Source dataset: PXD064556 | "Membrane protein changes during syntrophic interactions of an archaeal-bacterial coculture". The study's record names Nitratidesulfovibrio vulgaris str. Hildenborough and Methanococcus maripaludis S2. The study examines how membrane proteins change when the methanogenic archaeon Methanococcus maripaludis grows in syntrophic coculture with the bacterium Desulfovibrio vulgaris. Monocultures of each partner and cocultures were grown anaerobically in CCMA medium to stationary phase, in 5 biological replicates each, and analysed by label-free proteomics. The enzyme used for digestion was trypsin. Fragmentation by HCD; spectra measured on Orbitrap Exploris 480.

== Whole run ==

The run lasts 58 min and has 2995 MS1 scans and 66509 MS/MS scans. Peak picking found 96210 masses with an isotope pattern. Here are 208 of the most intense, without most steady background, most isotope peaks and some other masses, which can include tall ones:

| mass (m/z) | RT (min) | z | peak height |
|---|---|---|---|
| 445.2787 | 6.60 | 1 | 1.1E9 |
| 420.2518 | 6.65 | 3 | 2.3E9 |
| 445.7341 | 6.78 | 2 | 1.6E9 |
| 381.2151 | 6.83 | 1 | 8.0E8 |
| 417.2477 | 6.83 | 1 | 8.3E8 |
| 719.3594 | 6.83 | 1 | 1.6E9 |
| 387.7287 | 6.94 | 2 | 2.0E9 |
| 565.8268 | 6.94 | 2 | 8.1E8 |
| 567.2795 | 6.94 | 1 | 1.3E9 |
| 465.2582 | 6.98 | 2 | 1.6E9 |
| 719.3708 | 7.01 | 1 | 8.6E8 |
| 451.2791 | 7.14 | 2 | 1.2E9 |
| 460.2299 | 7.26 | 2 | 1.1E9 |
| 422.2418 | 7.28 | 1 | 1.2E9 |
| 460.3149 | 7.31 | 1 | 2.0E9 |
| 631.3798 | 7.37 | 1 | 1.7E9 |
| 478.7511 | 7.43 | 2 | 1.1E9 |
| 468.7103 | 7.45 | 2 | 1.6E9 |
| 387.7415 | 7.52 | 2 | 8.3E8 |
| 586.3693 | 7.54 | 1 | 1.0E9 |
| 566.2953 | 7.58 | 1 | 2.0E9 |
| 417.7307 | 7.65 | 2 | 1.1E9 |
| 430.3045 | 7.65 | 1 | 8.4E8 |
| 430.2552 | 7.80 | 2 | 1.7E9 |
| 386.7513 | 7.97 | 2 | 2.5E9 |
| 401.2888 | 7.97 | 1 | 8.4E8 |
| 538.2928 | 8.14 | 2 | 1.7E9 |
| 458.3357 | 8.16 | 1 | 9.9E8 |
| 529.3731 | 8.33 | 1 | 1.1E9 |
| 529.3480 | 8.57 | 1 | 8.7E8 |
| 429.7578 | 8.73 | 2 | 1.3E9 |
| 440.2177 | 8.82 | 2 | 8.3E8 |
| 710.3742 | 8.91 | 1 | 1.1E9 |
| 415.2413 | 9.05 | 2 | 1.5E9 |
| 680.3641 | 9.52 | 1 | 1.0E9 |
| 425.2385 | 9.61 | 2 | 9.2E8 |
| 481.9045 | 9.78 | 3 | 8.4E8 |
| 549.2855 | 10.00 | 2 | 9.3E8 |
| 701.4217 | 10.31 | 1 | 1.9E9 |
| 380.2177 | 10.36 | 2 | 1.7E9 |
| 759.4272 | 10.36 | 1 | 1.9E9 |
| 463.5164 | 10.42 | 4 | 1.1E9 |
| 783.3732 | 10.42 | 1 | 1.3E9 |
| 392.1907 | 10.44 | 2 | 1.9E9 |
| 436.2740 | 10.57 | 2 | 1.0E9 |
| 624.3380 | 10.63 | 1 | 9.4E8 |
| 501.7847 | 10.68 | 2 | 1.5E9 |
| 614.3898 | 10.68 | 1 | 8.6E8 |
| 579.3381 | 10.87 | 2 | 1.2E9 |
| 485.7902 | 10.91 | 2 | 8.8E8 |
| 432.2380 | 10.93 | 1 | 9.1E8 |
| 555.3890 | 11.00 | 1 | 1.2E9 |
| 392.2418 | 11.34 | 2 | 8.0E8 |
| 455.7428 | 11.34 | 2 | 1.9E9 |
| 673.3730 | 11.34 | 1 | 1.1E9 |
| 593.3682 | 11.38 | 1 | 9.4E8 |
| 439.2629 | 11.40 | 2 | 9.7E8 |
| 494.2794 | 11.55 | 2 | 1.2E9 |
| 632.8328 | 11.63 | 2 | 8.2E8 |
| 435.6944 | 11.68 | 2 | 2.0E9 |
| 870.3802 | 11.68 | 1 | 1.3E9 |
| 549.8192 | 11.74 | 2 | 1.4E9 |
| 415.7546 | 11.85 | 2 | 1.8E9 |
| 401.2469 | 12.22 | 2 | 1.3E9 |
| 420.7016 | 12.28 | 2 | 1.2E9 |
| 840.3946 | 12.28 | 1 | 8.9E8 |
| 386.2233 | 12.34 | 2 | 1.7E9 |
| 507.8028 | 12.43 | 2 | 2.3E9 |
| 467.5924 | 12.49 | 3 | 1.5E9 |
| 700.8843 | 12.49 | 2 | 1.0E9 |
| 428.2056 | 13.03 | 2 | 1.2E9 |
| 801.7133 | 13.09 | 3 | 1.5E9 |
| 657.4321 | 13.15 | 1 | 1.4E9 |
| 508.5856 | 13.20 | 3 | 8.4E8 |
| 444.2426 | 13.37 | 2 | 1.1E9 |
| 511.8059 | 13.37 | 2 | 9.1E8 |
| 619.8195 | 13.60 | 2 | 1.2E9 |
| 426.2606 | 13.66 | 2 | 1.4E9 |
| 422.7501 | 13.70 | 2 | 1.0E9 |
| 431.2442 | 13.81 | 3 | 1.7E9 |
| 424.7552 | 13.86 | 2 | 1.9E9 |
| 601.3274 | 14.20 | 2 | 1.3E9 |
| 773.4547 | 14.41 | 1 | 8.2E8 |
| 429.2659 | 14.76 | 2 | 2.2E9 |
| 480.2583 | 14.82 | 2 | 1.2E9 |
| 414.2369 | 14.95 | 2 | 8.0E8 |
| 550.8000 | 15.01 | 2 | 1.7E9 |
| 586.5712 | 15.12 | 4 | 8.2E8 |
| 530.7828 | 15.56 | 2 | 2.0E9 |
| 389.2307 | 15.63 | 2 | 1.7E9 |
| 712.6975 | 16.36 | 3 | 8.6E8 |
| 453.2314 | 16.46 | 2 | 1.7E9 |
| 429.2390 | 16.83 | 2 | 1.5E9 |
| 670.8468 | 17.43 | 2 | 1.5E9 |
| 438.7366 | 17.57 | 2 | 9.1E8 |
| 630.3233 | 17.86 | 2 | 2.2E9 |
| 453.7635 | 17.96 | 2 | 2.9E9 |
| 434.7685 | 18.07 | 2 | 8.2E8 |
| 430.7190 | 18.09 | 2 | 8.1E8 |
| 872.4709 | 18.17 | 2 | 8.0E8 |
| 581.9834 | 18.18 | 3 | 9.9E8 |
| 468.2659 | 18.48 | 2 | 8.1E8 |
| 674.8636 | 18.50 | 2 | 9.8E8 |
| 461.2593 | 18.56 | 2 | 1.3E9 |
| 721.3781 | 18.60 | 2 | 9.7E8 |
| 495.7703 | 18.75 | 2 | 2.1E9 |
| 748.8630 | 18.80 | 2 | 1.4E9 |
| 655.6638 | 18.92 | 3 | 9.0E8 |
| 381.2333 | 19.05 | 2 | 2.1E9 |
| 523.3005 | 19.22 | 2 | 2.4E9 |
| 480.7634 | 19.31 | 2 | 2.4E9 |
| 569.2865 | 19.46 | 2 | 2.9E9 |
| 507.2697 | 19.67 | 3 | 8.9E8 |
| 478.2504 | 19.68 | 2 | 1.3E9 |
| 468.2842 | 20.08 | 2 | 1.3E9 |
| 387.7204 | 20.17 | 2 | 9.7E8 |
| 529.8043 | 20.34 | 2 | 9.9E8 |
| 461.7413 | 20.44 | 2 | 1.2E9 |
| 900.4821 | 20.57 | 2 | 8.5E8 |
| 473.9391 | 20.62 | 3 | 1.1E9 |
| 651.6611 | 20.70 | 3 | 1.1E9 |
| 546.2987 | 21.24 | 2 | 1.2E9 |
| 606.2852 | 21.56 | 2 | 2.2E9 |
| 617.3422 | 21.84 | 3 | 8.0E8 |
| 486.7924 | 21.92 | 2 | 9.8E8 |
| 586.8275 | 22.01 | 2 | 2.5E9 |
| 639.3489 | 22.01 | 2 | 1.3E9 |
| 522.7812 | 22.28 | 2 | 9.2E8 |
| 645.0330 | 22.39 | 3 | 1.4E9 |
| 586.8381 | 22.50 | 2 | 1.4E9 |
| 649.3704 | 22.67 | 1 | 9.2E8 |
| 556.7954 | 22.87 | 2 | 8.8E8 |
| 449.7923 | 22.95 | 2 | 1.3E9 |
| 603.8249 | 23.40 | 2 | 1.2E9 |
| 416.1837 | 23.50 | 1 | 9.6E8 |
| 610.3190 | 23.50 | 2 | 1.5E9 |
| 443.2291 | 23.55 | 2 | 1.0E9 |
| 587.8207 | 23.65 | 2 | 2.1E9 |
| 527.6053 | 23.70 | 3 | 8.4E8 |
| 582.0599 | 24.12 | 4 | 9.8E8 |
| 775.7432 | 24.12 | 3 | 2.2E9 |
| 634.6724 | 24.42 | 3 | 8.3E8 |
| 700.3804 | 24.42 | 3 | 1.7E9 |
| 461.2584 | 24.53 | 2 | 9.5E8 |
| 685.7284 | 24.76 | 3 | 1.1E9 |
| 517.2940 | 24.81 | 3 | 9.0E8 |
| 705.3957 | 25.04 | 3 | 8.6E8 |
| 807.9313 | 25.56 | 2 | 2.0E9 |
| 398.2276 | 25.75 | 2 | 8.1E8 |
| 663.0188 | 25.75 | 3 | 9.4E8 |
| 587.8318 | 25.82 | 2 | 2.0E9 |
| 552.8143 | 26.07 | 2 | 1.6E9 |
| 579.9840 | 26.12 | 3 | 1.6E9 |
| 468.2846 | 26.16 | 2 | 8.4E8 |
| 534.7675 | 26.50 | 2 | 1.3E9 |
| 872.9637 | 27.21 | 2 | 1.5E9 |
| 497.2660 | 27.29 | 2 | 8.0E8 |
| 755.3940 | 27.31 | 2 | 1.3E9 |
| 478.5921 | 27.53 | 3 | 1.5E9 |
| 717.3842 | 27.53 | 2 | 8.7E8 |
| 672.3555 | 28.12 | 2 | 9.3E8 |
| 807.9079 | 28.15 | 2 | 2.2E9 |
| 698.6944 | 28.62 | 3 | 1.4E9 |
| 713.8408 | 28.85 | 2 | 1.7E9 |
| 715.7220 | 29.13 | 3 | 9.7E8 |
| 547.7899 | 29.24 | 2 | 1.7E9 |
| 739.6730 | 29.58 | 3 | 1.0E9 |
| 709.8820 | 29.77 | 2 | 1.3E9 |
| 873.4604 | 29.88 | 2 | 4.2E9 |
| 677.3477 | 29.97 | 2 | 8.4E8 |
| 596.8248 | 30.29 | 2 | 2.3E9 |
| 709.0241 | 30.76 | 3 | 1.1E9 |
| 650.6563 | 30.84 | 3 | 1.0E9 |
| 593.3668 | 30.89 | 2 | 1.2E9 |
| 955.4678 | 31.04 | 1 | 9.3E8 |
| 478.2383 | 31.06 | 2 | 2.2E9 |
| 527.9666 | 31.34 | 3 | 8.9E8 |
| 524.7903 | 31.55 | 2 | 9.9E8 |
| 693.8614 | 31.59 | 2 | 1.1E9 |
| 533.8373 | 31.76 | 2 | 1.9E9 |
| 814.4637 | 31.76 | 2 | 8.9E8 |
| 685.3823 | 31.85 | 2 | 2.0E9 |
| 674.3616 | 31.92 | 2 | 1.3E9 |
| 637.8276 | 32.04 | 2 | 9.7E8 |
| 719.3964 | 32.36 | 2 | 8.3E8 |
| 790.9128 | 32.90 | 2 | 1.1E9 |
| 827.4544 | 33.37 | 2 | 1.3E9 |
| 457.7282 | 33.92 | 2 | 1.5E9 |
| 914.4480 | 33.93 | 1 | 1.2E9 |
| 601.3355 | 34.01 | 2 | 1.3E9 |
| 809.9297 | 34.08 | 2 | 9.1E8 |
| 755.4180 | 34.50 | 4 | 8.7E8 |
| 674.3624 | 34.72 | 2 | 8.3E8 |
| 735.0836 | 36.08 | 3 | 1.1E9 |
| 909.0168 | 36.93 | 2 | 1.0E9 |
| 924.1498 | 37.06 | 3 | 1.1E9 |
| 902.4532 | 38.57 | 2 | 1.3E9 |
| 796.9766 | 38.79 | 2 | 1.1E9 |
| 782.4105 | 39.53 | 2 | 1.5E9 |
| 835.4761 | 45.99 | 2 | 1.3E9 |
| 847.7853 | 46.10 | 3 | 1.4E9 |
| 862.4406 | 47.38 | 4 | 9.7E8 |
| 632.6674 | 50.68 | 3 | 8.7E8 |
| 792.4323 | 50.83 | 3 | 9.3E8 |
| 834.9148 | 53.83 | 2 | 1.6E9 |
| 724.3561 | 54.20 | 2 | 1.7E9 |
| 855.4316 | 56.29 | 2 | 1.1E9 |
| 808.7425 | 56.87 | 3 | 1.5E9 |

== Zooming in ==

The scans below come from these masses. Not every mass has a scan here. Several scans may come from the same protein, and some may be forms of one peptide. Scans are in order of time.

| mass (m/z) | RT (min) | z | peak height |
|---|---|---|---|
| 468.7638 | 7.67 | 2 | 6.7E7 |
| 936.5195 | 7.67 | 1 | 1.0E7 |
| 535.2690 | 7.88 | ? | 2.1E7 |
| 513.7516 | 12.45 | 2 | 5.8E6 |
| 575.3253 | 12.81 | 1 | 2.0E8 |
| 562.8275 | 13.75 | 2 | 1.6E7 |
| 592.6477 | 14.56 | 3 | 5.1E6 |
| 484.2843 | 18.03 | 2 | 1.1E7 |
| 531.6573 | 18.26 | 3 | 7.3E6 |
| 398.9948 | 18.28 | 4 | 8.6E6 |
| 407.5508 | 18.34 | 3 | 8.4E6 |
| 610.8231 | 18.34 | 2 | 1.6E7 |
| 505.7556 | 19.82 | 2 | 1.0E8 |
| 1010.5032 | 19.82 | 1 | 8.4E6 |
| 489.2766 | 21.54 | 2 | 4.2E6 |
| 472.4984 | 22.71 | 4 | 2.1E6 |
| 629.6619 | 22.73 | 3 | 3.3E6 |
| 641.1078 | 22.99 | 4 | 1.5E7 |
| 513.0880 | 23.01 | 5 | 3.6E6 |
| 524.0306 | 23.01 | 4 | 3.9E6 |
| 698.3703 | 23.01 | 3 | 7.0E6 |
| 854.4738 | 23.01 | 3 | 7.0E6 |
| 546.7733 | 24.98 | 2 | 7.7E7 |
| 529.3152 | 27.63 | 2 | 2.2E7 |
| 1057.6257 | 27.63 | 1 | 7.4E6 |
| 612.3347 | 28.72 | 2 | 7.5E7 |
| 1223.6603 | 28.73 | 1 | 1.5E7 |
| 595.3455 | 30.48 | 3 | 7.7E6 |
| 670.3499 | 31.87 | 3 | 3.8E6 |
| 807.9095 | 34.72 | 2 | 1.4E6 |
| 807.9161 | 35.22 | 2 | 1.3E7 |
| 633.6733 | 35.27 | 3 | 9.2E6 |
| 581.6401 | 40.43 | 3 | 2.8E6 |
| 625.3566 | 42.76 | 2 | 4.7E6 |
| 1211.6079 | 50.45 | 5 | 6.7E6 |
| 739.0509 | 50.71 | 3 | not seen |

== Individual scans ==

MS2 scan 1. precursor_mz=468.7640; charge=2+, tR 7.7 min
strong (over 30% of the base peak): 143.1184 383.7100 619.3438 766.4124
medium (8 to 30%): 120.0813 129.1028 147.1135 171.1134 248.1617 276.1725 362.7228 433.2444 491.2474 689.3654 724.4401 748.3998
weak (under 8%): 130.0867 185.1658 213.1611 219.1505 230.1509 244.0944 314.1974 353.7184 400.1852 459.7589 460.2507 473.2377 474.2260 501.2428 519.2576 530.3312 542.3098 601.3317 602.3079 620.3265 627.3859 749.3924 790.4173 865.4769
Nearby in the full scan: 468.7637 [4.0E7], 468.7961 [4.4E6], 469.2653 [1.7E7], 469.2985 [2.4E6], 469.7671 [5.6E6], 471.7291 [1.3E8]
Peak identities: y1 (147.1135), y2 (248.1617), y4 (491.2474), y5 (619.3438), y6 (766.4124), y6^2+ (383.7100), y7 (865.4769), y7^2+ (433.2444), b2 (171.1134), b6 (689.3654), b7 (790.4173), y1-H2O (129.1028), y1-NH3 (130.0867), y2-H2O (230.1509), y4-H2O (473.2377), y4-NH3 (474.2260), y5-H2O (601.3317), y6-H2O (748.3998), y6-NH3 (749.3924), b5-H2O (542.3098), a2 (143.1184), precursor-H2O^2+ (459.7589), precursor-NH3^2+ (460.2507), NE internal (244.0944), FK internal (276.1725), FKNE internal (519.2576), imm(F) (120.0813)
Best candidate: AVFKNETK
Confidence: near certain, 99%

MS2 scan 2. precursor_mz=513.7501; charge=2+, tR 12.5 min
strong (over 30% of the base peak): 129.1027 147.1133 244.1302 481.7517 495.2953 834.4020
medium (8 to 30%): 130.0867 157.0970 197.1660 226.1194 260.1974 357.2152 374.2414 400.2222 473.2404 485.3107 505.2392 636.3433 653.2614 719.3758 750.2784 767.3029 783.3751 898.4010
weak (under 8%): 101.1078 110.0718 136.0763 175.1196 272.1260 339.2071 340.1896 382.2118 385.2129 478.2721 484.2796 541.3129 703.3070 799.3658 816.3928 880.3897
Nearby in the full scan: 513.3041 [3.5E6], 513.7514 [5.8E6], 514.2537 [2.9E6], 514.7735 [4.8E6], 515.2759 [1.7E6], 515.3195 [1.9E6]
Peak identities: y1 (147.1133), y2 (260.1974), y3 (374.2414), y5 (636.3433), y6 (783.3751), y7 (898.4010), b2 (244.1302), b5 (653.2614), b6 (767.3029), b7 (880.3897), y1-H2O (129.1027), y1-NH3 (130.0867), y3-NH3 (357.2152), y6-CH4SO (719.3758), y7-CH4SO (834.4020), b2-H2O (226.1194), b6-CH4SO (703.3070), b6-NH3 (750.2784), b7-CH4SO (816.3928), a1 (101.1078), precursor-CH4SO^2+ (481.7517), precursor-NH3^2+ (505.2392)
Best candidate: KDM(ox)FDNLK
Confidence: very likely, 90%

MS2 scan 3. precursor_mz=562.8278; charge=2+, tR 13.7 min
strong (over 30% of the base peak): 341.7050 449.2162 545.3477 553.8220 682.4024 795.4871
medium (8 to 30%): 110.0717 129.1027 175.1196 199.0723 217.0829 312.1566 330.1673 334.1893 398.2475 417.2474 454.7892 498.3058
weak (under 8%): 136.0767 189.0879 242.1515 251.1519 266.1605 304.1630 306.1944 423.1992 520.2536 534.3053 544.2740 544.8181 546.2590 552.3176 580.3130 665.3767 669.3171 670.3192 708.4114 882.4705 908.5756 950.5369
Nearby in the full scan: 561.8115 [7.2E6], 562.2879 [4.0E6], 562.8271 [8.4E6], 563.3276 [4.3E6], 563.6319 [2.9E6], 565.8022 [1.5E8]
Peak identities: y1 (175.1196), y2 (304.1630), y3 (417.2474), y4 (545.3477), y5 (682.4024), y5^2+ (341.7050), y6 (795.4871), y6^2+ (398.2475), y7 (908.5756), y7^2+ (454.7892), y8^2+ (498.3058), b2 (217.0829), b3 (330.1673), b5 (580.3130), b6 (708.4114), b8 (950.5369), y5-NH3 (665.3767), b2-H2O (199.0723), b3-H2O (312.1566), a2 (189.0879), a5 (552.3176), precursor-H2O^2+ (553.8220), IH internal (251.1519), HK internal (266.1605), imm(H) (110.0717)
Best candidate: ESLIHKIER
Confidence: near certain, 99%

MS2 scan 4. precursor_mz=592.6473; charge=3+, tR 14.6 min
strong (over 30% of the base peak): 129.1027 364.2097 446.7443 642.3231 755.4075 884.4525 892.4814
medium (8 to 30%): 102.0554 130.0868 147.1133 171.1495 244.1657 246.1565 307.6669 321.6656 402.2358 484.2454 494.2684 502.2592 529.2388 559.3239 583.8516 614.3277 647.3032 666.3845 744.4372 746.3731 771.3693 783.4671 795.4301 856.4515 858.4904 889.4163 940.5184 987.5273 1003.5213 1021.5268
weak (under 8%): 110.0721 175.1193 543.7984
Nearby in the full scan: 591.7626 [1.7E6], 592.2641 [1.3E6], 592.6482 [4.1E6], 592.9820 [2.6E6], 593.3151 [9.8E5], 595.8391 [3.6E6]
Peak identities: y1 (147.1133), y5 (666.3845), y6 (795.4301), y7 (892.4814), y7^2+ (446.7443), y8 (1021.5268), b5 (642.3231), b5^2+ (321.6656), b6 (755.4075), b7 (884.4525), y1-H2O (129.1027), y1-NH3 (130.0868), y8-H2O (1003.5213), y8-H2O^2+ (502.2592), a5 (614.3277), a7 (856.4515), PEEK internal (484.2454), ERNE internal (529.2388), PEEKY internal (647.3032), PEEKYV internal (746.3731), imm(E) (102.0554)
Best candidate: IERNEIEPEEKYVK
Confidence: very likely, 90%

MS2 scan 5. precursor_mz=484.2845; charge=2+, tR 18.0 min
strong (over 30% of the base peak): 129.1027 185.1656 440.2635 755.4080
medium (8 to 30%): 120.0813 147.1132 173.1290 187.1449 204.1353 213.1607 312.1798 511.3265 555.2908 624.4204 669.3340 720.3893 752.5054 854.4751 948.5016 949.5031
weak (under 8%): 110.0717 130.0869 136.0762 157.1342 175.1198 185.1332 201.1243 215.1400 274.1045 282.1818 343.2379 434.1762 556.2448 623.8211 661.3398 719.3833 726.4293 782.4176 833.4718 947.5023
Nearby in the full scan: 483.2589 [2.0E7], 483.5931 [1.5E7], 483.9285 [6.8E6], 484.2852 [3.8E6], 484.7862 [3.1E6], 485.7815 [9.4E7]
Peak identities: y1 (175.1198), y4 (440.2635), y5 (555.2908), y7 (755.4080), y8 (854.4751), b2 (213.1607), b3-H2O (282.1818), a2 (185.1656), SI-CO internal (173.1290), SI internal (201.1243)
Best candidate: IVSIDPAPR
Confidence: near certain, 99%

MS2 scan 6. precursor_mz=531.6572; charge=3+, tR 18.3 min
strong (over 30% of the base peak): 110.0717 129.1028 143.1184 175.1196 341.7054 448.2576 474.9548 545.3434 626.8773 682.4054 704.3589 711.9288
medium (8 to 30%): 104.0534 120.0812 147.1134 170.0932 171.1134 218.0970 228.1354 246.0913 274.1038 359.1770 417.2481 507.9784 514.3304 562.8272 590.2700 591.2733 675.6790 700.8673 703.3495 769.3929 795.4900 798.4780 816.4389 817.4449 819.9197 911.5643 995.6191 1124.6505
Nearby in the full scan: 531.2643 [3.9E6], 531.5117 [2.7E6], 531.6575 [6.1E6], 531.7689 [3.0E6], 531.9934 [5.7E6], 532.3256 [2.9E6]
Against scan 3, this peptide measures about 468.31 Da heavier. Recurring here: that scan's y1, y3, y4, y5, y5^2+ and y6. Shifted by that mass: that scan's b3 to 798.4780 (b8 here).
Peak identities: y1 (175.1196), y3 (417.2481), y4 (545.3434), y5 (682.4054), y5^2+ (341.7054), y6 (795.4900), y9 (1124.6505), y9^2+ (562.8272), y10^2+ (626.8773), y12^2+ (711.9288), y12^3+ (474.9548), y13^3+ (507.9784), b2 (171.1134), b3 (228.1354), b8 (798.4780), b9 (911.5643), a2 (143.1184), imm(H) (110.0717)
Best candidate: AVGIKESLIHKIER
Confidence: near certain, 99%

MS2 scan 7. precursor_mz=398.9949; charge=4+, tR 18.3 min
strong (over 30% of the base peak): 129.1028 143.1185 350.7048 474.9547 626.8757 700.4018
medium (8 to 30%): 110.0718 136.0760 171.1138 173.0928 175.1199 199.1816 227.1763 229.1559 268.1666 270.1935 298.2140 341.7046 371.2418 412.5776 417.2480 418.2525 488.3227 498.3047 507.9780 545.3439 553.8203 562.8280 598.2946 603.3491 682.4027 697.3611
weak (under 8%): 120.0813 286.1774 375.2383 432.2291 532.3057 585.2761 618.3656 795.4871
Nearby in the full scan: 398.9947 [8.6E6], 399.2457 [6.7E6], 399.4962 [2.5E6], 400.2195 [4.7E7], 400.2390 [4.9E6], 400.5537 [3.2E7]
The same neutral mass as scan 6, in a different charge state and at about the same time. Shared peaks include that scan's y4, y5, y5^2+, y6, y9^2+, y10^2+, y12^3+ and y13^3+.
Peak identities: y1 (175.1199), y3 (417.2480), y4 (545.3439), y5 (682.4027), y5^2+ (341.7046), y6 (795.4871), y8^2+ (498.3047), y9^2+ (562.8280), y10^2+ (626.8757), y10^3+ (418.2525), y12^3+ (474.9547), y13^3+ (507.9780), b2 (171.1138), y9-H2O^2+ (553.8203), y10-NH3^2+ (618.3656), a2 (143.1185), LI-CO internal (199.1816), LI internal (227.1763), imm(H) (110.0718)
Best candidate: AVGIKESLIHKIER
Confidence: near certain, 99%

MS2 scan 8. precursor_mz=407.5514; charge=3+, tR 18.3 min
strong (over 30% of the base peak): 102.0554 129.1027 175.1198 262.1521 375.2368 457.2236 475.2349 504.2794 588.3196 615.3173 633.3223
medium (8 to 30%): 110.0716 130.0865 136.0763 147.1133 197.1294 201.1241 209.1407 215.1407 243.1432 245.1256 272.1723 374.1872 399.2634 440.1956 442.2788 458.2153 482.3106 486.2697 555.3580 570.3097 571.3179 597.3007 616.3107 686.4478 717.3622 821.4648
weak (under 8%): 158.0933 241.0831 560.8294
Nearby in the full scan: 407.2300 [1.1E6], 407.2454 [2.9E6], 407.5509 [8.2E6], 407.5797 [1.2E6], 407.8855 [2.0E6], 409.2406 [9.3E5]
Peak identities: y1 (175.1198), y2 (262.1521), y3 (375.2368), y4 (504.2794), y5 (633.3223), b2 (243.1432), b3 (374.1872), b4 (475.2349), b5 (588.3196), b6 (717.3622), y1-NH3 (158.0933), y2-NH3 (245.1256), y4-H2O (486.2697), y5-H2O (615.3173), b4-H2O (457.2236), b5-H2O (570.3097), TL-H2O internal (197.1294), LS internal (201.1241), TL internal (215.1407), imm(E) (102.0554)
Best candidate: KNMTLEELSR
Confidence: toss-up, 50%
Close rivals: KNMTIEELSR [toss-up, 50%]

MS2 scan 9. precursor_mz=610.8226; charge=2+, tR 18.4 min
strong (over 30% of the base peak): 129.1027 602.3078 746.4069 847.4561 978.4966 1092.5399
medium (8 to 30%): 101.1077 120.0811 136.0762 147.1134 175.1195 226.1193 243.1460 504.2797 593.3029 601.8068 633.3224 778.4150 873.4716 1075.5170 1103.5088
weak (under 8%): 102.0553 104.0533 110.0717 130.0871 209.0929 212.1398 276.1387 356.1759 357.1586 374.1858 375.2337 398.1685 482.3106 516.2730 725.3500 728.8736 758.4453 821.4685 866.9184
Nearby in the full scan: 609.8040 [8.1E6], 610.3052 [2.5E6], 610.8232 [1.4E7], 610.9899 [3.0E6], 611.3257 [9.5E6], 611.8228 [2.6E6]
Peak identities: y1 (175.1195), y3 (375.2337), y4 (504.2797), y5 (633.3224), y6 (746.4069), y7 (847.4561), y8 (978.4966), y9 (1092.5399), b2 (243.1460), b3 (374.1858), y9-NH3 (1075.5170), b2-NH3 (226.1193), b3-H2O (356.1759), b3-NH3 (357.1586), a1 (101.1077), precursor-NH3^2+ (602.3078), imm(E) (102.0553), imm(M) (104.0533)
Best candidate: KNMTLEELSR
Confidence: toss-up, 50%
Close rivals: KNMTIEELSR [toss-up, 50%]

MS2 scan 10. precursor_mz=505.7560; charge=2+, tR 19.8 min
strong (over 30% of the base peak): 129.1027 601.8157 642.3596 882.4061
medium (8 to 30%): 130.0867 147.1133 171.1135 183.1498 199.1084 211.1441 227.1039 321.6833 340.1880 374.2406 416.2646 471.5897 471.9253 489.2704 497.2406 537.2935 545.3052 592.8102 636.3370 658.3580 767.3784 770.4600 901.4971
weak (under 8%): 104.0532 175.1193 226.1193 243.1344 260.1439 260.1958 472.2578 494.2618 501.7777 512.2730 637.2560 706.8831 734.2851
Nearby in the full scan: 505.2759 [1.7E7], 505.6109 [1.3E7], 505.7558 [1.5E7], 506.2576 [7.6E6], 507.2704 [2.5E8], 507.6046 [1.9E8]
Relative to scan 2, the neutral mass is about 15.99 Da lighter. The peaks in common include that scan's y1, y2, y3 and y5. Moved by the same mass: that scan's y6 to 767.3784, y7 to 882.4061.
Peak identities: y1 (147.1133), y2 (260.1958), y3 (374.2406), y4 (489.2704), y5 (636.3370), y6 (767.3784), y7 (882.4061), y1-H2O (129.1027), y1-NH3 (130.0867), b2-H2O (226.1193), b2-NH3 (227.1039), b6-NH3 (734.2851), precursor-NH3^2+ (497.2406), imm(M) (104.0532)
Best candidate: KDMFDNLK
Confidence: near certain, 99%
Probable second peptide in the scan: TPLEATMKPELQR, charge 3, m/z 505.28; its peaks: y1 (175.1193), b2 (199.1084), y3 (416.2646), b5 (512.2730), y4 (545.3052), y5 (642.3596), y6 (770.4600), y7 (901.4971)

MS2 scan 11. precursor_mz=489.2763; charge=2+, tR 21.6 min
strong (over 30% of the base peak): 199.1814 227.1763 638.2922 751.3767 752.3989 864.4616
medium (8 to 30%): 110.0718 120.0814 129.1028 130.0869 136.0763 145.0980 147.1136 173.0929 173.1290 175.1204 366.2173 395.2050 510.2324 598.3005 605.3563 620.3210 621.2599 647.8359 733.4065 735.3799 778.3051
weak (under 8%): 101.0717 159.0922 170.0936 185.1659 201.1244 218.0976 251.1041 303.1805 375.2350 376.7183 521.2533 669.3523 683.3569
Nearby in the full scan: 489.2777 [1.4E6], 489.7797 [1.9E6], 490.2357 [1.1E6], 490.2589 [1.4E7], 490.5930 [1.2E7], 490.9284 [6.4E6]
Peak identities: y1 (175.1204), y3 (395.2050), y4 (510.2324), y5 (638.2922), y6 (751.3767), y7 (864.4616), b2 (227.1763), y5-NH3 (621.2599), a2 (199.1814), imm(Q) (101.0717), imm(Y) (136.0763)
Best candidate: ILLQDGYR
Confidence: near certain, 99%

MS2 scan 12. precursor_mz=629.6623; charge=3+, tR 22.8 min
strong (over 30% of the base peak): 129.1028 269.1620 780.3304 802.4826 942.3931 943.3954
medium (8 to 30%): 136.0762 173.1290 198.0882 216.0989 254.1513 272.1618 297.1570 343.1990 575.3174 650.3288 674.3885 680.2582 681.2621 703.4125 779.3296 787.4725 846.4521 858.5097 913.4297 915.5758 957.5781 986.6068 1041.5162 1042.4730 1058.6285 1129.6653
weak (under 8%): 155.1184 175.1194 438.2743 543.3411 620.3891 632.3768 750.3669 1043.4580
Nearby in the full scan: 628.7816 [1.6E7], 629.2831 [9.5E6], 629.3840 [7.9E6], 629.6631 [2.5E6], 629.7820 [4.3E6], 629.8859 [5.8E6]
Peak identities: y1 (175.1194), y6 (650.3288), y8 (846.4521), b6 (750.3669), b7 (913.4297), b8 (1041.5162), imm(Y) (136.0762)
Best candidate: VREYMAYKPVAFDAAR
Confidence: very likely, 90%
Probable second peptide in the scan: KATVALVADTLR, charge 2, m/z 629.38; its peaks: y5 (575.3174), y6 (674.3885), y7 (787.4725), y8 (858.5097), y9 (957.5781), y10 (1058.6285), y11 (1129.6653)

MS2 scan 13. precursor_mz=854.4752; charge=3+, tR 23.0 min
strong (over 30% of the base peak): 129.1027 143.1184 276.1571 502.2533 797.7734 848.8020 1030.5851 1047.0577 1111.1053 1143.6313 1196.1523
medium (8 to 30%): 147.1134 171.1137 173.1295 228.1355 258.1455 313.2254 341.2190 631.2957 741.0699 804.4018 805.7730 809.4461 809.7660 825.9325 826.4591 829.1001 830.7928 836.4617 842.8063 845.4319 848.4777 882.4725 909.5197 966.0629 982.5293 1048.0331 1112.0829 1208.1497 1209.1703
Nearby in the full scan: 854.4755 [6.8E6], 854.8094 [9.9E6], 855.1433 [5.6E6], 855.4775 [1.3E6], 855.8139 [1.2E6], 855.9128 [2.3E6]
Compared with scan 7, the neutral mass is about 968.45 Da heavier. Shared peaks include that scan's b2. Moved by the same mass, divided by the ion's charge: scan 7's y5^2+ to 825.9325 (y13^2+ here), y8^2+ to 982.5293 (y16^2+ here), y9^2+ to 1047.0577 (y17^2+ here), y10^2+ to 1111.1053 (y18^2+ here), y12^3+ to 797.7734 (y20^3+ here).
Peak identities: y1 (147.1134), y2 (276.1571), y4 (502.2533), y5 (631.2957), y13^2+ (825.9325), y14^2+ (882.4725), y16^2+ (982.5293), y17^2+ (1047.0577), y18^2+ (1111.1053), y20^2+ (1196.1523), y20^3+ (797.7734), y21^3+ (830.7928), b2 (171.1137), b3 (228.1355), b4 (341.2190), b16^2+ (909.5197), b17^2+ (966.0629), b18^2+ (1030.5851), b20^2+ (1143.6313), b21^2+ (1208.1497), y1-H2O (129.1027), y2-H2O (258.1455), a2 (143.1184), a4 (313.2254), precursor-H2O^3+ (848.4777), precursor-NH3^3+ (848.8020)
Best candidate: AVGIKESLIHKIERNEIEPEEK
Confidence: near certain, 99%

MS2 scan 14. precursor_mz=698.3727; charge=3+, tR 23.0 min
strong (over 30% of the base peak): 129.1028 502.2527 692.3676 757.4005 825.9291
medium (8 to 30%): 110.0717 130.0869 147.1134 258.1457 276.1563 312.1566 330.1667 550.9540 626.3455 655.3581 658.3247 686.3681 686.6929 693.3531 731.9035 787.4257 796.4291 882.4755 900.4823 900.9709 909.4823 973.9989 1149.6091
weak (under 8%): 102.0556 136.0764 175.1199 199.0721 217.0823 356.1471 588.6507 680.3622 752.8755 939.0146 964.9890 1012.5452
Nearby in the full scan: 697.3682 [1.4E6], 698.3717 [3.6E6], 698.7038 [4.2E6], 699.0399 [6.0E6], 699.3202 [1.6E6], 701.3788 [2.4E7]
Relative to scan 13, this peptide measures about 468.31 Da lighter. Recurring here: scan 13's y1, y2, y4, y13^2+ and y14^2+. Shifted by that mass, divided by the ion's charge: that scan's b17^2+ to 731.9035 (b12^2+ here), b18^2+ to 796.4291 (b13^2+ here), b20^2+ to 909.4823 (b15^2+ here), b21^2+ to 973.9989 (b16^2+ here).
Peak identities: y1 (147.1134), y2 (276.1563), y4 (502.2527), y11^2+ (693.3531), y12^2+ (757.4005), y13^2+ (825.9291), y14^2+ (882.4755), y14^3+ (588.6507), y15^2+ (939.0146), y15^3+ (626.3455), y16^3+ (655.3581), b2 (217.0823), b3 (330.1667), b12^2+ (731.9035), b13^2+ (796.4291), b15^2+ (909.4823), b16^2+ (973.9989), y1-H2O (129.1028), y1-NH3 (130.0869), y2-H2O (258.1457), b2-H2O (199.0721), b3-H2O (312.1566), b13-H2O^2+ (787.4257), b15-NH3^2+ (900.9709), b16-H2O^2+ (964.9890), a1 (102.0556), precursor-H2O^3+ (692.3676), EPE internal (356.1471), imm(H) (110.0717)
Best candidate: ESLIHKIERNEIEPEEK
Confidence: near certain, 99%

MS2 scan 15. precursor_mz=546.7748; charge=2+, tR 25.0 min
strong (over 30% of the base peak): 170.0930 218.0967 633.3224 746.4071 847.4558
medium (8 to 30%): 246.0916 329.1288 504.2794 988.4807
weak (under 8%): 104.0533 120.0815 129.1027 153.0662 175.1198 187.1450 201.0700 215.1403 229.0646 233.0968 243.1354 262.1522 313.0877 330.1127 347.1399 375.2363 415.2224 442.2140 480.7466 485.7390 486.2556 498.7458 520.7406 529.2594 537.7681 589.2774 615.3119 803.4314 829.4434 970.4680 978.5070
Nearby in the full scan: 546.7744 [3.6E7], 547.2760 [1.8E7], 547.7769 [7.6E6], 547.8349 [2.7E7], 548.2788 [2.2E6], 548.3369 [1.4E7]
Peak identities: y1 (175.1198), y2 (262.1522), y3 (375.2363), y4 (504.2794), y5 (633.3224), y6 (746.4071), y7 (847.4558), b2 (246.0916), b3 (347.1399), y5-H2O (615.3119), y7-H2O (829.4434), y7-H2O^2+ (415.2224), y8-H2O^2+ (480.7466), b2-NH3 (229.0646), b3-H2O (329.1288), b3-NH3 (330.1127), b4-H2O (442.2140), a2 (218.0967), precursor-H2O^2+ (537.7681), TL-CO internal (187.1450), TL internal (215.1403), MT internal (233.0968), LE internal (243.1354), imm(M) (104.0533)
Best candidate: NMTLEELSR
Confidence: toss-up, 50%
Close rivals: NMTIEELSR [toss-up, 50%]

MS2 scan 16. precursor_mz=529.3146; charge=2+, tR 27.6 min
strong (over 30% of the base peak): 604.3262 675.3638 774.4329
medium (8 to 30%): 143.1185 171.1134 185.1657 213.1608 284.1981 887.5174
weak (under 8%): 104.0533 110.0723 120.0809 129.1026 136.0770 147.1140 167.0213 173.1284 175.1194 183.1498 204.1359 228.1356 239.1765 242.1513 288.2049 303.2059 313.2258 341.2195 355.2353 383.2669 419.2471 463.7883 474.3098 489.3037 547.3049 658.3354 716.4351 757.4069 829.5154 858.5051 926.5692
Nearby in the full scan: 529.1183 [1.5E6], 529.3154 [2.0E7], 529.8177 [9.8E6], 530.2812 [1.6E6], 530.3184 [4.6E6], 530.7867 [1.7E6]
Peak identities: y1 (175.1194), y2 (288.2049), y3 (419.2471), y4 (547.3049), y5 (604.3262), y6 (675.3638), y7 (774.4329), y8 (887.5174), b2 (171.1134), b3 (284.1981), b4 (383.2669), y6-NH3 (658.3354), y7-NH3 (757.4069), a2 (143.1185), IV-CO internal (185.1657), IV internal (213.1608), VAG internal (228.1356), IVAG internal (341.2195), imm(M) (104.0533)
Best candidate: GIIVAGQMLR
Confidence: near certain, 99%

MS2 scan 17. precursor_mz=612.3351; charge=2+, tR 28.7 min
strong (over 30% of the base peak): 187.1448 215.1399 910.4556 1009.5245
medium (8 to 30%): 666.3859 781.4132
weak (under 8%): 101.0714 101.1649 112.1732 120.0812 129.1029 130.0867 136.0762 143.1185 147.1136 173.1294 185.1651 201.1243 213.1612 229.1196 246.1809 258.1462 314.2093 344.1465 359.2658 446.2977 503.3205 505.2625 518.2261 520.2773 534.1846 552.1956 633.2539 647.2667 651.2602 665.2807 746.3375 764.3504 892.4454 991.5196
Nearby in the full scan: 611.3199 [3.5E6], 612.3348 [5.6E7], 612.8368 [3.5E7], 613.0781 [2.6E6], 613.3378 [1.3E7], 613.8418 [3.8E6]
Peak identities: y1 (147.1136), y2 (246.1809), y3 (359.2658), y4 (446.2977), y5 (503.3205), y6 (666.3859), y7 (781.4132), y8 (910.4556), y9 (1009.5245), y9^2+ (505.2625), b2 (215.1399), b3 (314.2093), y1-H2O (129.1029), y1-NH3 (130.0867), y8-H2O (892.4454), y9-H2O (991.5196), a2 (187.1448), SL-CO internal (173.1294), LV-CO internal (185.1651), SL internal (201.1243), LV internal (213.1612), VE internal (229.1196), GSL internal (258.1462), VED internal (344.1465), imm(Y) (136.0762)
Best candidate: TLVEDYGSLVK
Confidence: near certain, 99%

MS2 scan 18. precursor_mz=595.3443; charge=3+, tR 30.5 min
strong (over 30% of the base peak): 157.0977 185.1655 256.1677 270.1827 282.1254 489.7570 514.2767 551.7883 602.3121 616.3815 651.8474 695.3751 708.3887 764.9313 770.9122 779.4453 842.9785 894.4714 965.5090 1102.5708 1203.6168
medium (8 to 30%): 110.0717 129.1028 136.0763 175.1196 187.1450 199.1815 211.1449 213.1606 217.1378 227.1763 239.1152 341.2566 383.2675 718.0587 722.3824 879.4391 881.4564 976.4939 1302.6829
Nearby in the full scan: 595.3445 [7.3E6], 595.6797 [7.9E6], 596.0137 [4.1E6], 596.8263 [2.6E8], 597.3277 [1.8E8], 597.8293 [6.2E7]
Peak identities: y1 (175.1196), y6 (616.3815), y7 (779.4453), y8 (894.4714), y9 (965.5090), y10 (1102.5708), y10^2+ (551.7883), y11 (1203.6168), y11^2+ (602.3121), y12 (1302.6829), y12^2+ (651.8474), y13^2+ (708.3887), y14^2+ (764.9313), y16^2+ (842.9785), b2 (157.0977), b3 (256.1677), a2 (129.1028), VI-CO internal (185.1655), II-CO internal (199.1815), VI internal (213.1606), II internal (227.1763), TH internal (239.1152), GVI internal (270.1827), GVII internal (383.2675), imm(H) (110.0717), imm(Y) (136.0763)
Best candidate: VGVIIVTHADYGSALLR
Confidence: near certain, 99%

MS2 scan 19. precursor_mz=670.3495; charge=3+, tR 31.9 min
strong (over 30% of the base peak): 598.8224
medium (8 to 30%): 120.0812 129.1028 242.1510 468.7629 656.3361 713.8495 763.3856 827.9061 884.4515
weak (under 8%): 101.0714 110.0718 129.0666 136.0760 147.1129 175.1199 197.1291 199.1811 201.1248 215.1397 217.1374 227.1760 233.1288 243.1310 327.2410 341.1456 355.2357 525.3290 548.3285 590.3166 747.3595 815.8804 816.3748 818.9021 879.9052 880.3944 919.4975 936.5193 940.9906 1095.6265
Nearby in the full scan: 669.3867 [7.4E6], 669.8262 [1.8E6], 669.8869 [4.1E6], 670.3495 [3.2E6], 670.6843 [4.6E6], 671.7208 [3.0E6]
Peak identities: y1 (175.1199), y4 (525.3290), y7 (936.5193), y7^2+ (468.7629), y9^2+ (598.8224), y10^2+ (656.3361), y11^2+ (713.8495), y12^2+ (763.3856), y13^2+ (827.9061), y14^2+ (884.4515), y15^2+ (940.9906), b2 (129.0666), b3 (242.1510), b4 (355.2357), y7-NH3 (919.4975), y13-H2O^2+ (818.9021), a2 (101.0714), a4 (327.2410), LL-CO internal (199.1811), LL internal (227.1760), imm(Y) (136.0760)
Best candidate: GALLEVDDPYPWQPRPR
Confidence: near certain, 99%

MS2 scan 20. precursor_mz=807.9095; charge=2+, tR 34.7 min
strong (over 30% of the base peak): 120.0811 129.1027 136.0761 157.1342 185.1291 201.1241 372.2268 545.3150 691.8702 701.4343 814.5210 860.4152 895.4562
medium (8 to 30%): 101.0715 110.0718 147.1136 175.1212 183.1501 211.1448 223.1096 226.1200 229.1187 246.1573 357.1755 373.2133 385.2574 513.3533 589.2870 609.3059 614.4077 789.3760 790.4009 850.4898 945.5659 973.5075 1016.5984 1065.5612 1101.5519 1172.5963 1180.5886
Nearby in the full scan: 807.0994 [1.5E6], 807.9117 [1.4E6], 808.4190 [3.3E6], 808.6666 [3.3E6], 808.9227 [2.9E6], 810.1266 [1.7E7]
Peak identities: y1 (147.1136), y9 (789.3760), y10 (860.4152), y11 (973.5075), y12 (1101.5519), y13 (1172.5963), y15^2+ (691.8702), y1-H2O (129.1027), imm(Q) (101.0715)
Best candidate: TMPLAQLAAEAGEAGGK
Confidence: very likely, 90%
Close rivals: AISYDGIGYVNDTVK [long shot, 5%]

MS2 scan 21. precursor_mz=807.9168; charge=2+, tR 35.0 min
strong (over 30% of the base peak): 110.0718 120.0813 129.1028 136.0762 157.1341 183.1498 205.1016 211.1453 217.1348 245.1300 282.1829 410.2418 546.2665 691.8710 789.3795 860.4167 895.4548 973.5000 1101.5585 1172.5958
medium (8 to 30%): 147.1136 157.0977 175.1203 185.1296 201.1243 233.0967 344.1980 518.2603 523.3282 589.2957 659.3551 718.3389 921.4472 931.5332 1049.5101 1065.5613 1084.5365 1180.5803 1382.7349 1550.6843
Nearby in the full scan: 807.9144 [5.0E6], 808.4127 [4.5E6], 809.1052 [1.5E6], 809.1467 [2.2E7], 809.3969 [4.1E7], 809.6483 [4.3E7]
Same precursor as scan 20 and at about the same time. Recurring here: scan 20's y1, y9, y10, y11, y12, y13 and y15^2+.
Peak identities: y1 (147.1136), y6 (518.2603), y7 (589.2957), y8 (718.3389), y9 (789.3795), y10 (860.4167), y11 (973.5000), y12 (1101.5585), y13 (1172.5958), y15 (1382.7349), y15^2+ (691.8710), b2 (233.0967), y1-H2O (129.1028), y12-NH3 (1084.5365), a2 (205.1016), LA-CO internal (157.1341), PL-CO internal (183.1498), LA internal (185.1296), PL internal (211.1453), PLA internal (282.1829), PLAQ internal (410.2418), PLAQL internal (523.3282)
Best candidate: TMPLAQLAAEAGEAGGK
Confidence: near certain, 99%

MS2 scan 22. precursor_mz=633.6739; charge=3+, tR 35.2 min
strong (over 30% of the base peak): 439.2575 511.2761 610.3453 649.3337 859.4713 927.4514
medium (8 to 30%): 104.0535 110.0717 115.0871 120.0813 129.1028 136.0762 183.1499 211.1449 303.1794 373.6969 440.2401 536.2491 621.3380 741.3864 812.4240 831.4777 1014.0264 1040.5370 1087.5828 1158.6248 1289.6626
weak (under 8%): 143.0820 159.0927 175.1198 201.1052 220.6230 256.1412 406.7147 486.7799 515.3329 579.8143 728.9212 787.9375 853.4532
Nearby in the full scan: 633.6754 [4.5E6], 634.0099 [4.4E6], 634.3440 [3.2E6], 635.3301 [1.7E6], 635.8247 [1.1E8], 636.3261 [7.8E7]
Peak identities: y1 (175.1198), y3 (303.1794), y4 (440.2401), y4^2+ (220.6230), y5 (511.2761), y5^2+ (256.1412), y6 (610.3453), y7 (741.3864), y8 (812.4240), y8^2+ (406.7147), y9 (927.4514), y10 (1040.5370), b4 (536.2491), b5 (649.3337), b6^2+ (373.6969), b7 (859.4713), b8^2+ (486.7799), b9 (1087.5828), b10 (1158.6248), b10^2+ (579.8143), b11 (1289.6626), a5 (621.3380), a7 (831.4777), IP-CO internal (183.1499), IP internal (211.1449), PLLD internal (439.2575), imm(M) (104.0535), imm(H) (110.0717), imm(Y) (136.0762)
Best candidate: RSEYIPLLDAMVAHAGR
Confidence: near certain, 99%

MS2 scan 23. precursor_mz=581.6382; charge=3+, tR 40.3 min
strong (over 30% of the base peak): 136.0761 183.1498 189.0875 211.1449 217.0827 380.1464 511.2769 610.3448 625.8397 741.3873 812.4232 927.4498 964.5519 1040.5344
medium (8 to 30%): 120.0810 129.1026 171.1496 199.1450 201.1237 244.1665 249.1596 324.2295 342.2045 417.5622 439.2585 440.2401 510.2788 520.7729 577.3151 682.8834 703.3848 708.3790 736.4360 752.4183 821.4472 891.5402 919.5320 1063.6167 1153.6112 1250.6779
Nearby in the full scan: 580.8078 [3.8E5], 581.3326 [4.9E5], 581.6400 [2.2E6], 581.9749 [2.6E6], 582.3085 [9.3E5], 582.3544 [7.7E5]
Relative to scan 22, this peptide measures about 156.11 Da lighter. The peaks in common include that scan's y4, y5, y6, y7, y8, y9 and y10. Moved by the same mass: that scan's b4 to 380.1464 (b3 here).
Peak identities: y4 (440.2401), y5 (511.2769), y6 (610.3448), y7 (741.3873), y8 (812.4232), y9 (927.4498), y10 (1040.5344), y10^2+ (520.7729), y11 (1153.6112), y11^2+ (577.3151), y12 (1250.6779), y12^2+ (625.8397), b2 (217.0827), b3 (380.1464), a2 (189.0875), IP-CO internal (183.1498), IP internal (211.1449), IPL internal (324.2295), LLD internal (342.2045), PLLD internal (439.2585), imm(Y) (136.0761)
Best candidate: SEYIPLLDAMVAHAGR
Confidence: near certain, 99%

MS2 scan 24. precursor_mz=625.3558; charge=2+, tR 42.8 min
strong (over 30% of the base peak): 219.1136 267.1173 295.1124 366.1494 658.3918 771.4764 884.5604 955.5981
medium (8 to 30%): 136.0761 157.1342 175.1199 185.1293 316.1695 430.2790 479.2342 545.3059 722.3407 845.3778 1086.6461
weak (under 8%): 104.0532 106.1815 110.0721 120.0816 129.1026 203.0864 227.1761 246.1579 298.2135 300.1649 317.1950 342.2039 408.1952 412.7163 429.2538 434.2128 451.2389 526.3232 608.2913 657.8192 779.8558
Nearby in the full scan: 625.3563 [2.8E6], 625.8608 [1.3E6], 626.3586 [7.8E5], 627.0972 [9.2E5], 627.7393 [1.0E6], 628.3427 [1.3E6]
Peak identities: y1 (175.1199), y2 (246.1579), y3 (317.1950), y4 (430.2790), y5 (545.3059), y6 (658.3918), y7 (771.4764), y8 (884.5604), y9 (955.5981), y10 (1086.6461), b2 (295.1124), b3 (366.1494), b4 (479.2342), y3-NH3 (300.1649), a2 (267.1173), a4 (451.2389), AL-CO internal (157.1342), AL internal (185.1293), MA internal (203.0864), LL internal (227.1761), ALL internal (298.2135), MAL internal (316.1695), LLD internal (342.2039), MALL internal (429.2538), imm(M) (104.0532), imm(Y) (136.0761)
Best candidate: YMALLLDIAAR
Confidence: near certain, 99%

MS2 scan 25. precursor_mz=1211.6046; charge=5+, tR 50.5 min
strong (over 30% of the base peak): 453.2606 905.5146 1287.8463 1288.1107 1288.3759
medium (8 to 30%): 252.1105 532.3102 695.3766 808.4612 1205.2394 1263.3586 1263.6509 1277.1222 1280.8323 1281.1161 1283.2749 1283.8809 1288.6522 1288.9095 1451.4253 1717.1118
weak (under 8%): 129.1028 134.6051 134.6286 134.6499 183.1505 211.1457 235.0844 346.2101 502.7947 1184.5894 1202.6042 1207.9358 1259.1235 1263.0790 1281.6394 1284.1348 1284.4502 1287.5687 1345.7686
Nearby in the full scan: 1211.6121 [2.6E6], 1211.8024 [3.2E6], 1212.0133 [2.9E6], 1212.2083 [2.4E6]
Peak identities: -
Best candidate: unidentified

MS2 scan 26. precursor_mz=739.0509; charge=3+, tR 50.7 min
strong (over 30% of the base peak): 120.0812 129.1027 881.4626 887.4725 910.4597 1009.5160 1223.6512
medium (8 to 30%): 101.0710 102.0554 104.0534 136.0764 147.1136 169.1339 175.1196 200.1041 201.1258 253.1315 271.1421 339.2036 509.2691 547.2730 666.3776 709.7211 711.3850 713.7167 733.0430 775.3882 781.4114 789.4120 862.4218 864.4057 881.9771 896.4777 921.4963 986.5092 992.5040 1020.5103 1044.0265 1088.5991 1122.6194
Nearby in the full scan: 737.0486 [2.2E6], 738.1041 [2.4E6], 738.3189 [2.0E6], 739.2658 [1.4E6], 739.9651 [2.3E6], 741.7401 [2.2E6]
Relative to scan 17, the neutral mass is about 991.48 Da heavier. Shared peaks include scan 17's y1, y6, y7, y8 and y9.
Peak identities: y1 (147.1136), y6 (666.3776), y7 (781.4114), y8 (910.4597), y9 (1009.5160), y10 (1122.6194), y11 (1223.6512), y17^2+ (986.5092), y18^2+ (1044.0265), b7 (864.4057), b8 (992.5040), b9^2+ (547.2730), b13^2+ (775.3882), y1-H2O (129.1027), precursor-H2O^3+ (733.0430), SL internal (201.1258), imm(E) (102.0554), imm(M) (104.0534), imm(F) (120.0812), imm(Y) (136.0764)
Best candidate: KDMFDNLKTLVEDYGSLVK
Confidence: near certain, 99%

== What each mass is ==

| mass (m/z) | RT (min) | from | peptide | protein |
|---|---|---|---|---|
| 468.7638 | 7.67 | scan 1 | AVFKNETK | Conserved hypothetical archaeal protein (Q6LWR1) |
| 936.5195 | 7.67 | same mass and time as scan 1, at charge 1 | AVFKNETK | Conserved hypothetical archaeal protein (Q6LWR1) |
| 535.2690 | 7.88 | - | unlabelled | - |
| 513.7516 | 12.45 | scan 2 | KDM(ox)FDNLK | Conserved hypothetical archaeal protein (Q6LWR1) |
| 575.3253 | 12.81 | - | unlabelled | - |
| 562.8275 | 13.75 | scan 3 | ESLIHKIER | Conserved hypothetical archaeal protein (Q6LWR1) |
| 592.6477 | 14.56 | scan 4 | IERNEIEPEEKYVK | Conserved hypothetical archaeal protein (Q6LWR1) |
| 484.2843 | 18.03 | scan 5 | IVSIDPAPR | Class I SAM-dependent methyltransferase (Q72F57) |
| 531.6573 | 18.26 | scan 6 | AVGIKESLIHKIER | Conserved hypothetical archaeal protein (Q6LWR1) |
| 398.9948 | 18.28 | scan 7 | AVGIKESLIHKIER | Conserved hypothetical archaeal protein (Q6LWR1) |
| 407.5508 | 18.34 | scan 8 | KNMTLEELSR (I or L uncertain) | Conserved hypothetical archaeal protein (Q6LWR1) |
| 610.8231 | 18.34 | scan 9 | KNMTLEELSR (I or L uncertain) | Conserved hypothetical archaeal protein (Q6LWR1) |
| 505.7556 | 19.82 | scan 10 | KDMFDNLK | Conserved hypothetical archaeal protein (Q6LWR1) |
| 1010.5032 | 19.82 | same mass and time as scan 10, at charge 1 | KDMFDNLK | Conserved hypothetical archaeal protein (Q6LWR1) |
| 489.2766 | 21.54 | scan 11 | ILLQDGYR | cobQ |
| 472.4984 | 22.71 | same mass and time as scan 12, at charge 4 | VREYMAYKPVAFDAAR | cobQ |
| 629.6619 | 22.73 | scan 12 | VREYMAYKPVAFDAAR | cobQ |
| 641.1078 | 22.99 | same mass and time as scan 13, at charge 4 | AVGIKESLIHKIERNEIEPEEK | Conserved hypothetical archaeal protein (Q6LWR1) |
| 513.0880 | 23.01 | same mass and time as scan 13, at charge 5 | AVGIKESLIHKIERNEIEPEEK | Conserved hypothetical archaeal protein (Q6LWR1) |
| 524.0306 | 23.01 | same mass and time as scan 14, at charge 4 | ESLIHKIERNEIEPEEK | Conserved hypothetical archaeal protein (Q6LWR1) |
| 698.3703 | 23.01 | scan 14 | ESLIHKIERNEIEPEEK | Conserved hypothetical archaeal protein (Q6LWR1) |
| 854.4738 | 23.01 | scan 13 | AVGIKESLIHKIERNEIEPEEK | Conserved hypothetical archaeal protein (Q6LWR1) |
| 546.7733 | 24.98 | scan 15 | NMTLEELSR (I or L uncertain) | Conserved hypothetical archaeal protein (Q6LWR1) |
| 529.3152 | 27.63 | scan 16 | GIIVAGQMLR | PTS system, IIA component (Q72BK3) |
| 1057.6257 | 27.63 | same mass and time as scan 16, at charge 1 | GIIVAGQMLR | PTS system, IIA component (Q72BK3) |
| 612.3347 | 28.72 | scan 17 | TLVEDYGSLVK | Conserved hypothetical archaeal protein (Q6LWR1) |
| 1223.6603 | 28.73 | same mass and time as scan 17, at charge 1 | TLVEDYGSLVK | Conserved hypothetical archaeal protein (Q6LWR1) |
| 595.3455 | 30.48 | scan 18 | VGVIIVTHADYGSALLR | PTS system, IIA component (Q72BK3) |
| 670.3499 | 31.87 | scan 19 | GALLEVDDPYPWQPRPR | Class I SAM-dependent methyltransferase (Q72F57) |
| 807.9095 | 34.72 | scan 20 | TMPLAQLAAEAGEAGGK | PTS system, IIA component (Q72BK3) |
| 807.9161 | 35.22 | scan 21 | TMPLAQLAAEAGEAGGK | PTS system, IIA component (Q72BK3) |
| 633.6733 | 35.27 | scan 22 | RSEYIPLLDAMVAHAGR | Class I SAM-dependent methyltransferase (Q72F57) |
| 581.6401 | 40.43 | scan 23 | SEYIPLLDAMVAHAGR | Class I SAM-dependent methyltransferase (Q72F57) |
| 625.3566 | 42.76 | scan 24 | YMALLLDIAAR | Class I SAM-dependent methyltransferase (Q72F57) |
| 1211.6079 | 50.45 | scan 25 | unlabelled | - |
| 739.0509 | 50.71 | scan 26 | KDMFDNLKTLVEDYGSLVK | Conserved hypothetical archaeal protein (Q6LWR1) |

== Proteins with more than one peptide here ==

- Scans 1, 2, 3, 4, 6, 7, 8, 9, 10, 13, 14, 15, 17 and 26: 11 peptides of Conserved hypothetical archaeal protein (MMP1646, Q6LWR1, Methanococcus maripaludis). These scans cover residues 45-52, 61-79 and 85-119 of its 158 residues.
- Scans 5, 19, 22, 23 and 24: 5 peptides of Class I SAM-dependent methyltransferase (DVU_0357, Q72F57, Nitratidesulfovibrio vulgaris). These scans cover residues 20-30, 34-50, 69-85 and 153-161 of its 305 residues.
- Scans 11 and 12: 2 peptides of Cobyric acid synthase (cobQ, Q72DW3, Nitratidesulfovibrio vulgaris). These scans cover residues 29-36 and 104-119 of its 543 residues.
- Scans 16, 18, 20 and 21: 3 peptides of PTS system, IIA component (DVU_1632, Q72BK3, Nitratidesulfovibrio vulgaris). These scans cover residues 11-27 and 113-139 of its 145 residues.